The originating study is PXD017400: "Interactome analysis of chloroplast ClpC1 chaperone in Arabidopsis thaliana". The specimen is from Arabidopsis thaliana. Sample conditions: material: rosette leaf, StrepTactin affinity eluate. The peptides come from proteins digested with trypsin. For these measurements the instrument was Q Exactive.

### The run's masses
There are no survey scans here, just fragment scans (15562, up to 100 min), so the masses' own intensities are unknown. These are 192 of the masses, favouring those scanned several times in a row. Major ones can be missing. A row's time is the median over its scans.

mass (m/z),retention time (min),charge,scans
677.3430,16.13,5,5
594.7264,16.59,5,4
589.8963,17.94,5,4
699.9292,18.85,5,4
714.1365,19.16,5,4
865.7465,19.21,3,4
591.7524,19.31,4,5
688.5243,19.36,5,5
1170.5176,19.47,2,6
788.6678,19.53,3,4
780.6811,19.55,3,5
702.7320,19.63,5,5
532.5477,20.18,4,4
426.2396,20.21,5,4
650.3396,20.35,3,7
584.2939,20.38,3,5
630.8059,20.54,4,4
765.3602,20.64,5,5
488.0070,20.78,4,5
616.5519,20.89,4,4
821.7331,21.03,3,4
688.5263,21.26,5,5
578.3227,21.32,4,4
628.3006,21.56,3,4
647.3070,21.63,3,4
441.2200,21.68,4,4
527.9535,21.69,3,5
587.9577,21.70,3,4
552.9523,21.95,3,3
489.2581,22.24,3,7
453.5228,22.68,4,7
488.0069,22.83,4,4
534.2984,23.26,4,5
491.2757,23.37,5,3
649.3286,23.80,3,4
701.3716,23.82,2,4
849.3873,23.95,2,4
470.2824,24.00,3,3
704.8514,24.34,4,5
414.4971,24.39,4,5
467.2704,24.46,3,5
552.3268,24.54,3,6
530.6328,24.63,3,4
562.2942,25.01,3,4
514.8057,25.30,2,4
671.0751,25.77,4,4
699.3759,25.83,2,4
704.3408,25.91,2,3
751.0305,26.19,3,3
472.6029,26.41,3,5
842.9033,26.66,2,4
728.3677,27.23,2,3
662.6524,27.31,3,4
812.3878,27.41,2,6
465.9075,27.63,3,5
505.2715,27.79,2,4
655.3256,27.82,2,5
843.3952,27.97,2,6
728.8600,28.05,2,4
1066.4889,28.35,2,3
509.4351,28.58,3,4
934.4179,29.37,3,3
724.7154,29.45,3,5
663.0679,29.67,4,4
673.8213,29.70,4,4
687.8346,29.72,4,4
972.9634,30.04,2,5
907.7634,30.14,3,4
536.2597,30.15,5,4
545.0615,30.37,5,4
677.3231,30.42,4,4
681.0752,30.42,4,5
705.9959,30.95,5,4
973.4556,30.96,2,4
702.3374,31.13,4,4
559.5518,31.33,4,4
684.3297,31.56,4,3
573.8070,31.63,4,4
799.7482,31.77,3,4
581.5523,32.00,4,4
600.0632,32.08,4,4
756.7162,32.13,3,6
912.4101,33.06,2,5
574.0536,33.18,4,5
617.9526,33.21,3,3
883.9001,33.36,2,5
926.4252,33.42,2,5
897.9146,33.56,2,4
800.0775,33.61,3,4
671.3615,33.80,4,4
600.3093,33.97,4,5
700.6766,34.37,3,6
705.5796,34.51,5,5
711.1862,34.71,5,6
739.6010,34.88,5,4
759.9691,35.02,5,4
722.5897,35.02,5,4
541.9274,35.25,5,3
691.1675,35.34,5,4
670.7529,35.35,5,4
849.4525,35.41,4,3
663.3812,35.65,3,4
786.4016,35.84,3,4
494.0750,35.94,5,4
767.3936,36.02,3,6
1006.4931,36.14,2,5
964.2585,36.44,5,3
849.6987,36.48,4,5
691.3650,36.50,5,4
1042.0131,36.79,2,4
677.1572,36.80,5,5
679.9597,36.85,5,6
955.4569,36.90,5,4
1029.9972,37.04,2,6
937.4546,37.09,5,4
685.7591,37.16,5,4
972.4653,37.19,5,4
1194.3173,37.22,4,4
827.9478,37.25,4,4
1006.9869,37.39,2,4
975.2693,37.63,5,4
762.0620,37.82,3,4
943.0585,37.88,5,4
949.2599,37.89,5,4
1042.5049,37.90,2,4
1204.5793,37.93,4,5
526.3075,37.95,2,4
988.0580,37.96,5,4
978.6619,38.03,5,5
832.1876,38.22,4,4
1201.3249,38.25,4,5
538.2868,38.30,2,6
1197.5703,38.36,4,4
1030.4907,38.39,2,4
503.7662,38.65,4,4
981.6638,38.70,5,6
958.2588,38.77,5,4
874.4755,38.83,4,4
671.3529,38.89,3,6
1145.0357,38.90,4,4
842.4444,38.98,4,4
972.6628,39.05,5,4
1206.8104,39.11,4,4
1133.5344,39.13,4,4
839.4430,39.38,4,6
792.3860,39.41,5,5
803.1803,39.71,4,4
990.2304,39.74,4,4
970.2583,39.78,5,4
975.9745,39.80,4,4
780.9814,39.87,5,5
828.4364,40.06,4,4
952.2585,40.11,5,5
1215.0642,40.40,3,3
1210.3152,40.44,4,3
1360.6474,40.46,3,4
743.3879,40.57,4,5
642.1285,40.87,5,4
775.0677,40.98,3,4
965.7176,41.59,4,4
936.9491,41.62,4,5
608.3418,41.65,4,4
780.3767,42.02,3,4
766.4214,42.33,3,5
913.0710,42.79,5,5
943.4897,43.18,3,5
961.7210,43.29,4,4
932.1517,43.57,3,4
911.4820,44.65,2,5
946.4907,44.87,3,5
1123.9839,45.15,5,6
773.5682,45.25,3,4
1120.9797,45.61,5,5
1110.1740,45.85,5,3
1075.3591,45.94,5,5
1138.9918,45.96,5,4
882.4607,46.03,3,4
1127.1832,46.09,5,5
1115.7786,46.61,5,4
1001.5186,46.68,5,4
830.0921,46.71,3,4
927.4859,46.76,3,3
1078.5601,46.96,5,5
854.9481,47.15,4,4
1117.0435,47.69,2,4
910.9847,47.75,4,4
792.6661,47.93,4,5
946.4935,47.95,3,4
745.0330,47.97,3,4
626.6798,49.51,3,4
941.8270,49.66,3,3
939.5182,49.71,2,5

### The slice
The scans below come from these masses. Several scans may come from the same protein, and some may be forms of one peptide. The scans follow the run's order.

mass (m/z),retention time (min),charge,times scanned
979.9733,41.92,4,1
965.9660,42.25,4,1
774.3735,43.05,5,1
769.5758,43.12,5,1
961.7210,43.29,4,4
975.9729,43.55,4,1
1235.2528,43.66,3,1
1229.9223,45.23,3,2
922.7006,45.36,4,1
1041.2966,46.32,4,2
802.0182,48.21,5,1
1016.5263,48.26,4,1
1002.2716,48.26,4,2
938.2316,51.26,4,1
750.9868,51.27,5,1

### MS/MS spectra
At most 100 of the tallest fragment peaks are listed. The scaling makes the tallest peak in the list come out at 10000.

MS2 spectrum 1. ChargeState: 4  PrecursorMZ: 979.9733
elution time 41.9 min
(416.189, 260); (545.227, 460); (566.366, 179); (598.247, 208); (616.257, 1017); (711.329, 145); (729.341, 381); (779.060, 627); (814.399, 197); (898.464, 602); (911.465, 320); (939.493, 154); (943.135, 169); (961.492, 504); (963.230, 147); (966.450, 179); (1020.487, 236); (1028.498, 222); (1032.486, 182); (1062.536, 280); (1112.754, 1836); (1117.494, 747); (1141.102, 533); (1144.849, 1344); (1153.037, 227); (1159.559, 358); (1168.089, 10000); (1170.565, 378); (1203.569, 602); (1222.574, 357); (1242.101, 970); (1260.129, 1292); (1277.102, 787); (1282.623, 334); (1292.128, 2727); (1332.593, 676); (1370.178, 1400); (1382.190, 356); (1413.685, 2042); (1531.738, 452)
First choice: (cam)-SAAEEALQSFSGVTM(ox)PNAEQPFRLNWASFSTGEKR
Estimated confidence: 20%
Other possibilities: SAAE(cam)EALQSFSGVTM(ox)PNAEQPFRLNWASFSTGEKR (10%); SAAEE(cam)ALQSFSGVTM(ox)PNAEQPFRLNWASFSTGEKR (10%); none of these (60%)
From: Polyadenylate-binding protein RBP47A (RBP47A, F4I3B3), if the peptide is right
Matched peaks (first sequence): 1168.09 y20²⁺; 1292.13 y22²⁺; 1413.69 y25²⁺; 1370.18 y24²⁺; 1260.13 y22-CH4SO²⁺; 616.26 b6; 779.06 y20³⁺; 898.46 y15²⁺; 545.23 b5; 729.34 b7; 1159.56 y20-NH3²⁺; 1282.62 y11; 911.47 y8; 1062.54 y18²⁺; 598.25 b6-H2O; 711.33 b7-H2O

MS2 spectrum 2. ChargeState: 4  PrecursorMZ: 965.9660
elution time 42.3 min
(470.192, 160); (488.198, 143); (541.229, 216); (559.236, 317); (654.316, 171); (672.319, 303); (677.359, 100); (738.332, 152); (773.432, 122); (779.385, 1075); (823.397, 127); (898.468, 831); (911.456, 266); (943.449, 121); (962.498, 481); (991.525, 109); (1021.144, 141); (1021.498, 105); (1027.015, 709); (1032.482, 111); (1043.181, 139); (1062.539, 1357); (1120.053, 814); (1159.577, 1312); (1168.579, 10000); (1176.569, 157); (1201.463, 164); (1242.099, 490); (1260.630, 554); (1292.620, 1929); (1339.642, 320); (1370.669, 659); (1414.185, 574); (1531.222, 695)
First choice: SAAEEALQSFSGVTM(ox)PN(deam)AEQPFRLNWASFSTGEKR
Estimated confidence: 95%
Other possibilities: none close
From: Polyadenylate-binding protein RBP47A (RBP47A, F4I3B3)
Matched peaks: 1168.58 y10; 1292.62 y22²⁺; 1062.54 y18²⁺; 1159.58 y20-H2O²⁺; 779.39 y20³⁺; 898.47 y15²⁺; 1120.05 y19²⁺; 1027.02 y17²⁺; 1531.22 y27²⁺; 1370.67 y24²⁺; 1414.19 y25²⁺; 1242.10 y21²⁺; 962.50 y16²⁺; 559.24 b6; 672.32 b7; 911.46 y8; 541.23 b6-H2O; 654.32 b7-H2O; 470.19 b5-H2O; 488.20 b5; 1021.14 y27³⁺; 677.36 y6

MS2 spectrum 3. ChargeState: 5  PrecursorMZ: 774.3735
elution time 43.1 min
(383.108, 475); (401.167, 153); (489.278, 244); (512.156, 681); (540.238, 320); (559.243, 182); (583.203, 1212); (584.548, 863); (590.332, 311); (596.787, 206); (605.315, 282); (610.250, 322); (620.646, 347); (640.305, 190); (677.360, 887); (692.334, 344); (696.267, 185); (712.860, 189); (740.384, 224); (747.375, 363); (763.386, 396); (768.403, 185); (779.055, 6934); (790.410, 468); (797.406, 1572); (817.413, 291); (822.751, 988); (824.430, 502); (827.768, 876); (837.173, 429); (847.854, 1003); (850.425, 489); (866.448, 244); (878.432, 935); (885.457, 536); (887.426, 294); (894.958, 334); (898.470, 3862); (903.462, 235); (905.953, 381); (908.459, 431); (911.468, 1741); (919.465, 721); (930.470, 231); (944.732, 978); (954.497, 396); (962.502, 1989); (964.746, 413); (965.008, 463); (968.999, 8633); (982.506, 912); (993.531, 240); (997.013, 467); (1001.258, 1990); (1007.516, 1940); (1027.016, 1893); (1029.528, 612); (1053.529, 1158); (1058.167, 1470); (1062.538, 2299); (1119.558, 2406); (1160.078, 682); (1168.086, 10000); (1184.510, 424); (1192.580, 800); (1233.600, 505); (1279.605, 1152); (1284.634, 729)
Against scan 2, the neutral mass is about 7.00 Da heavier. The peaks in common include scan 2's y6, y8, y15²⁺, y16²⁺, y17²⁺ and y18²⁺.
First choice: SAAEEALQSFSGVTMPNAEQPFRLNWASFSTGEKR, carrying an aluminium ion in place of three protons (+23.958 Da) at an undetermined site
Estimated confidence: 90%
Other possibilities: none close
From: Polyadenylate-binding protein RBP47A (RBP47A, F4I3B3)
Matched peaks: 1168.09 y20²⁺; 779.06 y20³⁺; 898.47 y15²⁺; 1119.56 y19²⁺; 1062.54 y18²⁺; 962.50 y16²⁺; 1027.02 y17²⁺; 911.47 y8; 1058.17 y28³⁺; 583.20 b6; 1053.53 y18-H2O²⁺; 822.75 y21³⁺; 982.51 y9; 677.36 y6; 512.16 b5; 1233.60 y21²⁺; 824.43 y7; 383.11 b4; 908.46 y24³⁺; 590.33 y5; 489.28 y4; 696.27 b7

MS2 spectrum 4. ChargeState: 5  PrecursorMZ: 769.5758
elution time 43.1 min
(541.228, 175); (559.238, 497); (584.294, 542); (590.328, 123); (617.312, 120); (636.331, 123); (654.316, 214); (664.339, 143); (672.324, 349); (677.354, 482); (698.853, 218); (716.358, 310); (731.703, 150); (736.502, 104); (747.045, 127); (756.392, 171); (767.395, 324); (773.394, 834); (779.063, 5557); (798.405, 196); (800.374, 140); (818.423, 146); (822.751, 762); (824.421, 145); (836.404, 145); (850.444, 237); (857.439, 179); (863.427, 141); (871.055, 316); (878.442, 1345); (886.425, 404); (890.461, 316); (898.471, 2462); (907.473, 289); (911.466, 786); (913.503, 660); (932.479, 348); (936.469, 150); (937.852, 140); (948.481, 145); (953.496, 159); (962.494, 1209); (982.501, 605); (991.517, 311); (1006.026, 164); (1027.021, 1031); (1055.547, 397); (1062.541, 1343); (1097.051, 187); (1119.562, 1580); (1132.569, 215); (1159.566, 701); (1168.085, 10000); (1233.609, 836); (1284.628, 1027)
Against scan 3, this peptide measures about 23.99 Da lighter. The peaks in common include scan 3's y16²⁺, y17²⁺, y18²⁺, y19²⁺, y20²⁺, y20³⁺, y21²⁺ and y21³⁺.
First choice: SAAEEALQSFSGVTMPNAEQPFRLNWASFSTGEKR
Estimated confidence: 90%
Other possibilities: none close
From: Polyadenylate-binding protein RBP47A (RBP47A, F4I3B3)
Matched peaks: 1168.09 y20²⁺; 779.06 y20³⁺; 898.47 y15²⁺; 1119.56 y19²⁺; 1062.54 y18²⁺; 962.49 y16²⁺; 1027.02 y17²⁺; 1233.61 y21²⁺; 911.47 y8; 822.75 y21³⁺; 1159.57 y20-NH3²⁺; 982.50 y9; 559.24 b6; 677.35 y6; 672.32 b7; 767.40 y13-H2O²⁺; 654.32 b7-H2O; 541.23 b6-H2O; 953.50 y16-H2O²⁺; 824.42 y7; 800.37 b8; 590.33 y5

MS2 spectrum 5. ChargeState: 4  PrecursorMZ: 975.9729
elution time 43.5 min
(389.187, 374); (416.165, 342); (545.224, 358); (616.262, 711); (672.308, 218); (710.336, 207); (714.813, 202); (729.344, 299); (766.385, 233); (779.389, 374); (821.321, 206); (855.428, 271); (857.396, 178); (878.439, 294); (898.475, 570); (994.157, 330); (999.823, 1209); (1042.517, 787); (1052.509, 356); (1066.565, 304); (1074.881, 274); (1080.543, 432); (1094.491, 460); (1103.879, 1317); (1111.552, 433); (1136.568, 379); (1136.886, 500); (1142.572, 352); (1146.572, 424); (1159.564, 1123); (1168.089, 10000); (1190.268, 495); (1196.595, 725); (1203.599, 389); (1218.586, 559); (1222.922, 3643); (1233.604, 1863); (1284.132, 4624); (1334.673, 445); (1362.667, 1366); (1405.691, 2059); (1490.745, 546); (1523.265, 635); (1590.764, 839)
First choice: SAAE(cam)EALQSFSGVTMPNAEQPFRLNWASFSTGEKR
Estimated confidence: 15%
Other possibilities: SAAEE(cam)ALQSFSGVTMPNAEQPFRLNWASFSTGEKR (15%); (cam)-SAAEEALQSFSGVTMPNAEQPFRLNWASFSTGEKR (10%); none of these (60%)
From: Polyadenylate-binding protein RBP47A (RBP47A, F4I3B3), if the peptide is right
Matched peaks (first sequence): 1168.09 y20²⁺; 1284.13 y22²⁺; 1405.69 y25²⁺; 1233.60 y21²⁺; 1159.56 y20-NH3²⁺; 616.26 b6; 898.48 y15²⁺; 389.19 int(GVTM); 545.22 b5; 729.34 b7; 857.40 b8

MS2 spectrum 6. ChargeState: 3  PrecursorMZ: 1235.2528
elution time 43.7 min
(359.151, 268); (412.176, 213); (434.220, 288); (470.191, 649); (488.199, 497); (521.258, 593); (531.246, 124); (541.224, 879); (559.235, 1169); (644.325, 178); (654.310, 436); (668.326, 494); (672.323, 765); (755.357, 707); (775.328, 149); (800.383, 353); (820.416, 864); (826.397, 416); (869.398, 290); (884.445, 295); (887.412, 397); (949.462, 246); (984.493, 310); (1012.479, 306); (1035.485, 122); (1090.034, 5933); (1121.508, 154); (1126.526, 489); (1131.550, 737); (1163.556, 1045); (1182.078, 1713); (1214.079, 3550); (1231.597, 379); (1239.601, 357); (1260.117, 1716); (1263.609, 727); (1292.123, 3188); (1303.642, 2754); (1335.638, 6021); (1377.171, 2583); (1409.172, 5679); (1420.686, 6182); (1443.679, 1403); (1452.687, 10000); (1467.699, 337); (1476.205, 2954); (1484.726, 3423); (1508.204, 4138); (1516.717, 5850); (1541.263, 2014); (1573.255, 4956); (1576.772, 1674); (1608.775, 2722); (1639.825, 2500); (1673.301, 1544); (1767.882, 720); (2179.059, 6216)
Compared with scan 4, this peptide measures about 140.11 Da lighter. Shared peaks include that scan's b6, b7 and b8. Moved by the same mass, divided by the ion's charge: scan 4's y21²⁺ to 1163.56 (y20²⁺ here).
First choice: SAAEEALQSFSGVTM(ox)PNAEQPFRLNWASFSTGEK
Estimated confidence: 99%
Other possibilities: none close
From: Polyadenylate-binding protein RBP47A (RBP47A, F4I3B3)
Matched peaks: 1452.69 y26²⁺; 2179.06 y19; 1420.69 y26-CH4SO²⁺; 1335.64 y24²⁺; 1090.03 y19²⁺; 1516.72 y27²⁺; 1409.17 y25²⁺; 1573.26 y28²⁺; 1508.20 y27-NH3²⁺; 1214.08 y21²⁺; 1484.73 y27-CH4SO²⁺; 1292.12 y23²⁺; 1303.64 y24-CH4SO²⁺; 1608.78 y29²⁺; 1377.17 y25-CH4SO²⁺; 1639.83 y14; 1541.26 y28-CH4SO²⁺; 1260.12 y23-CH4SO²⁺; 1182.08 y21-CH4SO²⁺; 1576.77 y29-CH4SO²⁺; 1673.30 y30²⁺; 1443.68 y26-H2O²⁺; 559.24 b6; 1163.56 y20²⁺; 541.22 b6-H2O; 820.42 y14²⁺; 672.32 b7; 1131.55 y20-CH4SO²⁺; 1263.61 y22²⁺; 1767.88 y15; 755.36 y7; 470.19 b5-H2O; 521.26 y5; 488.20 b5; 668.33 y6; 1126.53 y10; 654.31 b7-H2O; 826.40 y8; 887.41 b9; 1239.60 y11; 800.38 b8; 984.49 y17²⁺; 1012.48 y9; 884.45 y15²⁺; 869.40 b9-H2O; 644.33 a7; 1121.51 b11

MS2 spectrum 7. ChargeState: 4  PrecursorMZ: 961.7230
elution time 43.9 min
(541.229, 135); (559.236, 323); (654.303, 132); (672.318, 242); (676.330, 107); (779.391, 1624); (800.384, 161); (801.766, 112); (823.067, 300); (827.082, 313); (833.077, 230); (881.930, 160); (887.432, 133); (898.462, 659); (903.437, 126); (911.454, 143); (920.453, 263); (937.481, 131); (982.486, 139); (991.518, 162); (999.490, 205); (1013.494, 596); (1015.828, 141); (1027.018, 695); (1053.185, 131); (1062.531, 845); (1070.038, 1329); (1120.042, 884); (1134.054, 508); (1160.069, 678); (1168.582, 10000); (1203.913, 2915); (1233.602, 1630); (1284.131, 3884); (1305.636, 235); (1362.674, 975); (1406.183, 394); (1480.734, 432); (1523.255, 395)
The same neutral mass as scan 4, at another charge. Shared peaks include scan 4's b7, b8, y8, y9, y15²⁺, y17²⁺, y18²⁺ and y21²⁺.
First choice: SAAEEALQSFSGVTMPNAEQPFRLNWASFSTGEKR
Estimated confidence: 90%
Other possibilities: none close
From: Polyadenylate-binding protein RBP47A (RBP47A, F4I3B3)
Matched peaks: 1168.58 y10; 1284.13 y22²⁺; 1233.60 y21²⁺; 1062.53 y18²⁺; 1027.02 y17²⁺; 898.46 y15²⁺; 559.24 b6; 672.32 b7; 800.38 b8; 911.45 y8; 982.49 y9; 541.23 b6-H2O; 654.30 b7-H2O

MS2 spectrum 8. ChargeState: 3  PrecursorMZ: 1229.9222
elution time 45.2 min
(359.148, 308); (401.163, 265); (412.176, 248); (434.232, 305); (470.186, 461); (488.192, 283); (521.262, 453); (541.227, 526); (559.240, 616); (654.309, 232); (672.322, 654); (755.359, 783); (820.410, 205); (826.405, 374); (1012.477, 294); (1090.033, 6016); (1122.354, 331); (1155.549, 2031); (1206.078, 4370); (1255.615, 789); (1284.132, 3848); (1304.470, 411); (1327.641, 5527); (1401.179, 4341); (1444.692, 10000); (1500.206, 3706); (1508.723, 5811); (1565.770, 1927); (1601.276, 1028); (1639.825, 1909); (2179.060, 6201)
Relative to scan 6, this peptide measures about 15.99 Da lighter. Shared peaks include that scan's y5, y7, y8, y9, y14, y14²⁺, y19 and y19²⁺. Moved by the same mass, divided by the ion's charge: that scan's y20²⁺ to 1155.55, y21²⁺ to 1206.08, y22²⁺ to 1255.62, y23²⁺ to 1284.13, y24²⁺ to 1327.64.
First choice: SAAEEALQSFSGVTMPNAEQPFRLNWASFSTGEK
Estimated confidence: 99%
Other possibilities: none close
From: Polyadenylate-binding protein RBP47A (RBP47A, F4I3B3)
Matched peaks: 1444.69 y26²⁺; 2179.06 y19; 1090.03 y19²⁺; 1508.72 y27²⁺; 1327.64 y24²⁺; 1206.08 y21²⁺; 1401.18 y25²⁺; 1284.13 y23²⁺; 1500.21 y27-NH3²⁺; 1155.55 y20²⁺; 1639.83 y14; 1255.62 y22²⁺; 755.36 y7; 672.32 b7; 559.24 b6; 541.23 b6-H2O; 470.19 b5-H2O; 521.26 y5; 826.41 y8; 434.23 y4; 1012.48 y9; 654.31 b7-H2O; 820.41 y14²⁺

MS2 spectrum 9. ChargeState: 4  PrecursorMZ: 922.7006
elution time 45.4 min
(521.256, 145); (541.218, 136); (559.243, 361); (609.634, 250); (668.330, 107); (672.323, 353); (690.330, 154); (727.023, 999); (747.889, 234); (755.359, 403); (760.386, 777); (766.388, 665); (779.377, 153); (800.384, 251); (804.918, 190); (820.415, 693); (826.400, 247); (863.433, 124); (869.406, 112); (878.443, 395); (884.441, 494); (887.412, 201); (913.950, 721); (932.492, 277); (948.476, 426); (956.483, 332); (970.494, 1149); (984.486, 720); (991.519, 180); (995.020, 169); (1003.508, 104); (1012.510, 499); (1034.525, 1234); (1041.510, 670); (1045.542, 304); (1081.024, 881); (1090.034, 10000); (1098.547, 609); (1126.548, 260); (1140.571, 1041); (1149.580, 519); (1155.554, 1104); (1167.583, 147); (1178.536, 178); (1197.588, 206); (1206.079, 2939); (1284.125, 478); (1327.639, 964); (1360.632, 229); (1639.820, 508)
The same neutral mass as scan 8, in a different charge state and at about the same time. The peaks in common include that scan's y8, y14, y14²⁺, y19²⁺, y20²⁺, y21²⁺, y23²⁺ and y24²⁺.
First choice: SAAEEALQSFSGVTMPNAEQPFRLNWASFSTGEK
Estimated confidence: 90%
Other possibilities: none close
From: Polyadenylate-binding protein RBP47A (RBP47A, F4I3B3)
Matched peaks: 1090.03 y19²⁺; 1206.08 y21²⁺; 1155.55 y20²⁺; 727.02 y19³⁺; 1327.64 y24²⁺; 1081.02 y19-H2O²⁺; 984.49 y17²⁺; 820.42 y14²⁺; 1041.51 y18²⁺; 1639.82 y14; 884.44 y15²⁺; 1284.13 y23²⁺; 755.36 y7; 559.24 b6; 672.32 b7; 800.38 b8; 826.40 y8; 1360.63 b14-H2O; 887.41 b9; 1178.54 b12; 521.26 y5; 869.41 b9-H2O; 668.33 y6

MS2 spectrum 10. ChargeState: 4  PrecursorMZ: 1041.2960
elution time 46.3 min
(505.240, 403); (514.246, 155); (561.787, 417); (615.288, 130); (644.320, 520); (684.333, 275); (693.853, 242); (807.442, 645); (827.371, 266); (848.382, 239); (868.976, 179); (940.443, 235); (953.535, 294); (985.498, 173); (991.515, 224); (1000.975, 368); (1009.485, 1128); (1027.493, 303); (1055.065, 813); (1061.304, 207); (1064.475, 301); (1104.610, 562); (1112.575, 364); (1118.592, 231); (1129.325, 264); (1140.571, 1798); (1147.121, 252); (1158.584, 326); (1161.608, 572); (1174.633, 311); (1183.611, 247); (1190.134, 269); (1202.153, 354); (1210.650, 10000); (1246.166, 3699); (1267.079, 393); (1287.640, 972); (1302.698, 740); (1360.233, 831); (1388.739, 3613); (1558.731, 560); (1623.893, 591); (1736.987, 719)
First choice: RASENGPDLSIFVGDLAPDVSDAVLLETFAGRYPSVKGAK
Estimated confidence: 90%
Other possibilities: none close
From: Polyadenylate-binding protein RBP47A (RBP47A, F4I3B3)
Matched peaks: 1210.65 y23²⁺; 1246.17 y24²⁺; 1388.74 y27²⁺; 1140.57 b11; 1009.49 b10-H2O; 1287.64 b12; 1360.23 y26²⁺; 1055.07 y20²⁺; 1302.70 y25²⁺; 1736.99 y16; 807.44 y23³⁺; 1623.89 y15; 1104.61 y21²⁺; 1558.73 b15; 644.32 b12²⁺; 561.79 b11-H2O²⁺; 505.24 b10-H2O²⁺; 1112.58 a11; 1202.15 y23-NH3²⁺; 1027.49 b10; 827.37 b8; 693.85 b13²⁺; 940.44 b9; 868.98 y16²⁺; 514.25 b10²⁺; 615.29 b6

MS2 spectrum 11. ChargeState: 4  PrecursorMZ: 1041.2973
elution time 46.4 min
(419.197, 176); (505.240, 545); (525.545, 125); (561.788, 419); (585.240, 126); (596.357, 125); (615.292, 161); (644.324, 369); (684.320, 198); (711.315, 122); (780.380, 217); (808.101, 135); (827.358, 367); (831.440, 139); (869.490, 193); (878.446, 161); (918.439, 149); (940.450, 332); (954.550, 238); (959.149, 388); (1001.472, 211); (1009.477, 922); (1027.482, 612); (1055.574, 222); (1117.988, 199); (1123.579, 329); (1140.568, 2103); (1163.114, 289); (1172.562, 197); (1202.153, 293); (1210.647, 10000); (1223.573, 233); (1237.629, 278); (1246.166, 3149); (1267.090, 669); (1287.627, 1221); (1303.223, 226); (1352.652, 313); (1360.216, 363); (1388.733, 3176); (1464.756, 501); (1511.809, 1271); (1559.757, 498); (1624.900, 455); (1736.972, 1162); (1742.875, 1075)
The same precursor as scan 10 and at about the same time. The peaks in common include that scan's b11, b12, b12²⁺, y16, y23²⁺, y24²⁺, y26²⁺ and y27²⁺.
First choice: RASENGPDLSIFVGDLAPDVSDAVLLETFAGRYPSVKGAK
Estimated confidence: 90%
Other possibilities: none close
From: Polyadenylate-binding protein RBP47A (RBP47A, F4I3B3)
Matched peaks: 1210.65 y23²⁺; 1388.73 y27²⁺; 1246.17 y24²⁺; 1140.57 b11; 1511.81 y29²⁺; 1287.63 b12; 1736.97 y16; 1742.88 b17; 1009.48 b10-H2O; 1027.48 b10; 505.24 b10-H2O²⁺; 644.32 b12²⁺; 827.36 b8; 1360.22 y26²⁺; 940.45 b9

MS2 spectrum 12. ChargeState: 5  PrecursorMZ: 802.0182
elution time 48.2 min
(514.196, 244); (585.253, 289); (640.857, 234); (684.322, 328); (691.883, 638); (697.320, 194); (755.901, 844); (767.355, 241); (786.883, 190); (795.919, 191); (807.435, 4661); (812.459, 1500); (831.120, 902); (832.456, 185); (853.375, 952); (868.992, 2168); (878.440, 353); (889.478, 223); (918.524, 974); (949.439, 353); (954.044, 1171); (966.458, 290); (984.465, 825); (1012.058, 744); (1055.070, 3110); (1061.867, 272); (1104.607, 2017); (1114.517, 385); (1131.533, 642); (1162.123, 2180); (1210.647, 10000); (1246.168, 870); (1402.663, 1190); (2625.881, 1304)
Against scan 10, this peptide measures about 156.10 Da lighter. The peaks in common include scan 10's y16²⁺, y20²⁺, y21²⁺, y23²⁺, y23³⁺ and y24²⁺. Moved by the same mass: scan 10's b11 to 984.47 (b10 here), b12 to 1131.53 (b11 here).
First choice: ASENGPDLSIFVGDLAPDVSDAVLLETFAGRYPSVKGAK
Estimated confidence: 90%
Other possibilities: none close
From: Polyadenylate-binding protein RBP47A (RBP47A, F4I3B3)
Matched peaks: 1210.65 y23²⁺; 807.44 y23³⁺; 1055.07 y20²⁺; 1162.12 y22²⁺; 868.99 y16²⁺; 1104.61 y21²⁺; 1402.66 b14; 954.04 y18²⁺; 918.52 y17²⁺; 853.38 b9-H2O; 831.12 y24³⁺; 1246.17 y24²⁺; 755.90 y14²⁺; 984.47 b10; 1131.53 b11; 1114.52 b11-NH3; 966.46 b10-H2O; 585.25 int(PDVSDA); 640.86 y12²⁺; 832.46 y8-NH3

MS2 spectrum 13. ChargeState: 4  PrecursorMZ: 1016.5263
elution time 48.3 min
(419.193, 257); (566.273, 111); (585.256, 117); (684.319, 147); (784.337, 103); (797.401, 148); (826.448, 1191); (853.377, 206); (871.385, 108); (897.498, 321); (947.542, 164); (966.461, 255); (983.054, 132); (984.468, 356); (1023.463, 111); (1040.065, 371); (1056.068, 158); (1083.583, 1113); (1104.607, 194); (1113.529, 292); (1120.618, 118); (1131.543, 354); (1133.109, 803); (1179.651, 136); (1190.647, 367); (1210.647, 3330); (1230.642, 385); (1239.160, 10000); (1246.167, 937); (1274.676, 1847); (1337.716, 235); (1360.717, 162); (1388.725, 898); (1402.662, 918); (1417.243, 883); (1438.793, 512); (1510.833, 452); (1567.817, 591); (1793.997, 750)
First choice: ASENGPDLSIFVGDLAPDVSDAVLLETFAGRYPSVK(cam)GAK
Estimated confidence: 30%
Other possibilities: none of these (70%)
From: Polyadenylate-binding protein RBP47A (RBP47A, F4I3B3), if the peptide is right
Matched peaks: 1239.16 y23²⁺; 1274.68 y24²⁺; 826.45 y23³⁺; 1083.58 y20²⁺; 1402.66 b14; 1388.73 y26²⁺; 1417.24 y27²⁺; 1133.11 y21²⁺; 1794.00 y16; 1567.82 y14; 1438.79 y13; 1230.64 y23-NH3²⁺; 1040.07 y19²⁺; 1190.65 y11; 984.47 b10; 1131.54 b11; 897.50 y16²⁺; 1113.53 b11-H2O; 419.19 int(FVGD); 966.46 b10-H2O; 1337.72 y12; 853.38 b9-H2O; 585.26 int(PDVSDA); 871.39 b9; 784.34 b8

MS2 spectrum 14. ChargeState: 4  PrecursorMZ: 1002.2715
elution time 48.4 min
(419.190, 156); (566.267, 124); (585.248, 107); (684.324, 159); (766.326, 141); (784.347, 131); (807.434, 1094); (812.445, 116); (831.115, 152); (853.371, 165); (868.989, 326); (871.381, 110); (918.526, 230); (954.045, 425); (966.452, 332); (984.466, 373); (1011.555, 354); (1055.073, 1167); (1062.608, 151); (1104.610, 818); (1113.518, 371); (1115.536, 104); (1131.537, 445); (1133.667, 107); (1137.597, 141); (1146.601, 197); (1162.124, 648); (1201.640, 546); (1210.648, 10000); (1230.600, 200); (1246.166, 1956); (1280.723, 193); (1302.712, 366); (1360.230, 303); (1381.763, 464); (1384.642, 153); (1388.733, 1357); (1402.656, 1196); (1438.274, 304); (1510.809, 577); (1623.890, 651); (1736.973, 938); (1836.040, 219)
The same neutral mass as scan 12, at another charge and at about the same time. Recurring here: scan 12's y18²⁺, y20²⁺, y21²⁺, y22²⁺, y23²⁺, y23³⁺, y24²⁺ and y24³⁺.
First choice: ASENGPDLSIFVGDLAPDVSDAVLLETFAGRYPSVKGAK
Estimated confidence: 99%
Other possibilities: none close
From: Polyadenylate-binding protein RBP47A (RBP47A, F4I3B3)
Matched peaks: 1210.65 y23²⁺; 1246.17 y24²⁺; 1388.73 y27²⁺; 1402.66 b14; 1055.07 y20²⁺; 807.43 y23³⁺; 1736.97 y16; 1104.61 y21²⁺; 1623.89 y15; 1162.12 y22²⁺; 1510.81 y14; 1201.64 y23-H2O²⁺; 1381.76 y13; 1131.54 b11; 954.05 y18²⁺; 984.47 b10; 1113.52 b11-H2O; 1302.71 y25²⁺; 1011.56 y19²⁺; 966.45 b10-H2O; 868.99 y16²⁺; 1438.27 y28²⁺; 1360.23 y26²⁺; 918.53 y17²⁺; 1836.04 y17; 1230.60 b12; 1280.72 y12; 853.37 b9-H2O; 1384.64 b14-H2O; 831.12 y24³⁺; 1062.61 y10; 784.35 b8; 812.45 y15²⁺; 871.38 b9

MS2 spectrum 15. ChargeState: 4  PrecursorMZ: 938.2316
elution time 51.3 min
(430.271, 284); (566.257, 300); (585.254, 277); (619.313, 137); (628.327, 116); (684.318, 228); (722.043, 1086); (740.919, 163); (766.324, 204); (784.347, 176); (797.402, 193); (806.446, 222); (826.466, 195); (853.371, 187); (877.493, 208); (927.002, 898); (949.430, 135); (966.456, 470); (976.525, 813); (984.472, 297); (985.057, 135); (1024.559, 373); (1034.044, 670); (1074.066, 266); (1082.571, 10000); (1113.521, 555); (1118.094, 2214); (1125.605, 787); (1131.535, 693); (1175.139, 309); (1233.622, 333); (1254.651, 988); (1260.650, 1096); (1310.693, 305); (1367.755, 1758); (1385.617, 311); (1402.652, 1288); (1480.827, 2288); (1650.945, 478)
Compared with scan 12, the neutral mass is about 256.16 Da lighter. The peaks in common include that scan's b10, b11 and b14. Shifted by that mass, divided by the ion's charge: that scan's y16²⁺ to 740.92 (y13²⁺ here), y20²⁺ to 927.00 (y17²⁺ here), y21²⁺ to 976.53 (y18²⁺ here), y22²⁺ to 1034.04 (y19²⁺ here), y23²⁺ to 1082.57 (y20²⁺ here).
First choice: ASENGPDLSIFVGDLAPDVSDAVLLETFAGRYPSVK
Estimated confidence: 99%
Other possibilities: none close
From: Polyadenylate-binding protein RBP47A (RBP47A, F4I3B3)
Matched peaks: 1082.57 y20²⁺; 1480.83 y13; 1118.09 y21²⁺; 1367.76 y12; 1402.65 b14; 1260.65 y24²⁺; 722.04 y20³⁺; 1254.65 y11; 927.00 y17²⁺; 976.53 y18²⁺; 1125.61 y10; 1131.54 b11; 1034.04 y19²⁺; 1113.52 b11-H2O; 1650.95 y15; 966.46 b10-H2O; 1024.56 y9; 1385.62 b14-NH3; 984.47 b10; 430.27 y4; 585.25 int(PDVSDA); 1074.07 y20-NH3²⁺; 806.45 y7; 877.49 y8; 766.32 b8-H2O; 853.37 b9-H2O; 784.35 b8; 740.92 y13²⁺; 619.31 y11-NH3²⁺

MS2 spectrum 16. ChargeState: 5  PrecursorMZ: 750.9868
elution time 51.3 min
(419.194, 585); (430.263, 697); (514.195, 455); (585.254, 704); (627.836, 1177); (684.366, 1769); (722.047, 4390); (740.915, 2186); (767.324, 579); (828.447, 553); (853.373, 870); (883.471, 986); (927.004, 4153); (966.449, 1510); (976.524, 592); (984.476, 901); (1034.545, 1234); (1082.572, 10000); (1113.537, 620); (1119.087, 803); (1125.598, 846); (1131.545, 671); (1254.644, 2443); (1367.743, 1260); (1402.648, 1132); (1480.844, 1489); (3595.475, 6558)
First choice: ASENGPDLSIFVGDLAPDVSDAVLLETFAGRYPSVK selected as M+1
Estimated confidence: 90%
Other possibilities: none close
From: Polyadenylate-binding protein RBP47A (RBP47A, F4I3B3)
Matched peaks: 1082.57 y20²⁺; 722.05 y20³⁺; 927.00 y17²⁺; 1254.64 y11; 740.92 y13²⁺; 684.37 y12²⁺; 966.45 b10-H2O; 1480.84 y13; 1367.74 y12; 627.84 y11²⁺; 1402.65 b14; 883.47 y16²⁺; 984.48 b10; 853.37 b9-H2O; 1125.60 y10; 585.25 int(PDVSDA); 430.26 y4; 1131.55 b11; 1113.54 b11-H2O; 976.52 y18²⁺; 419.19 int(FVGD); 767.32 b8-NH3

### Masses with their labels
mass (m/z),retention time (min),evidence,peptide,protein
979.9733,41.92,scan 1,(cam)-SAAEEALQSFSGVTM(ox)PNAEQPFRLNWASFSTGEKR (only a guess),"RBP47A, if the peptide is right"
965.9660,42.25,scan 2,SAAEEALQSFSGVTM(ox)PN(deam)AEQPFRLNWASFSTGEKR,RBP47A
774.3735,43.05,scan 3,SAAEEALQSFSGVTMPNAEQPFRLNWASFSTGEKR with an aluminium ion in place of three protons (+23.958 Da) (unlocalised),RBP47A
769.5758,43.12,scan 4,SAAEEALQSFSGVTMPNAEQPFRLNWASFSTGEKR,RBP47A
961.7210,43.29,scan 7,SAAEEALQSFSGVTMPNAEQPFRLNWASFSTGEKR,RBP47A
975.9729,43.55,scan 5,SAAE(cam)EALQSFSGVTMPNAEQPFRLNWASFSTGEKR (only a guess),"RBP47A, if the peptide is right"
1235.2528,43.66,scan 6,SAAEEALQSFSGVTM(ox)PNAEQPFRLNWASFSTGEK,RBP47A
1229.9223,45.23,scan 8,SAAEEALQSFSGVTMPNAEQPFRLNWASFSTGEK,RBP47A
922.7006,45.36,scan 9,SAAEEALQSFSGVTMPNAEQPFRLNWASFSTGEK,RBP47A
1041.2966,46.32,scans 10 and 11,RASENGPDLSIFVGDLAPDVSDAVLLETFAGRYPSVKGAK,RBP47A
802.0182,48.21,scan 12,ASENGPDLSIFVGDLAPDVSDAVLLETFAGRYPSVKGAK,RBP47A
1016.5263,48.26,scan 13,ASENGPDLSIFVGDLAPDVSDAVLLETFAGRYPSVK(cam)GAK (only a guess),"RBP47A, if the peptide is right"
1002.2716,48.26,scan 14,ASENGPDLSIFVGDLAPDVSDAVLLETFAGRYPSVKGAK,RBP47A
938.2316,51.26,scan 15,ASENGPDLSIFVGDLAPDVSDAVLLETFAGRYPSVK,RBP47A
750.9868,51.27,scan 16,ASENGPDLSIFVGDLAPDVSDAVLLETFAGRYPSVK selected as M+1,RBP47A

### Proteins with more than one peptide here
- Scans 2, 3, 4, 6, 7, 8, 9, 10, 11, 12, 14, 15 and 16: 5 peptides of Polyadenylate-binding protein RBP47A (RBP47A, F4I3B3). These scans cover residues 171-244 of its 445 residues. Scans 1, 5 and 13 may belong here too.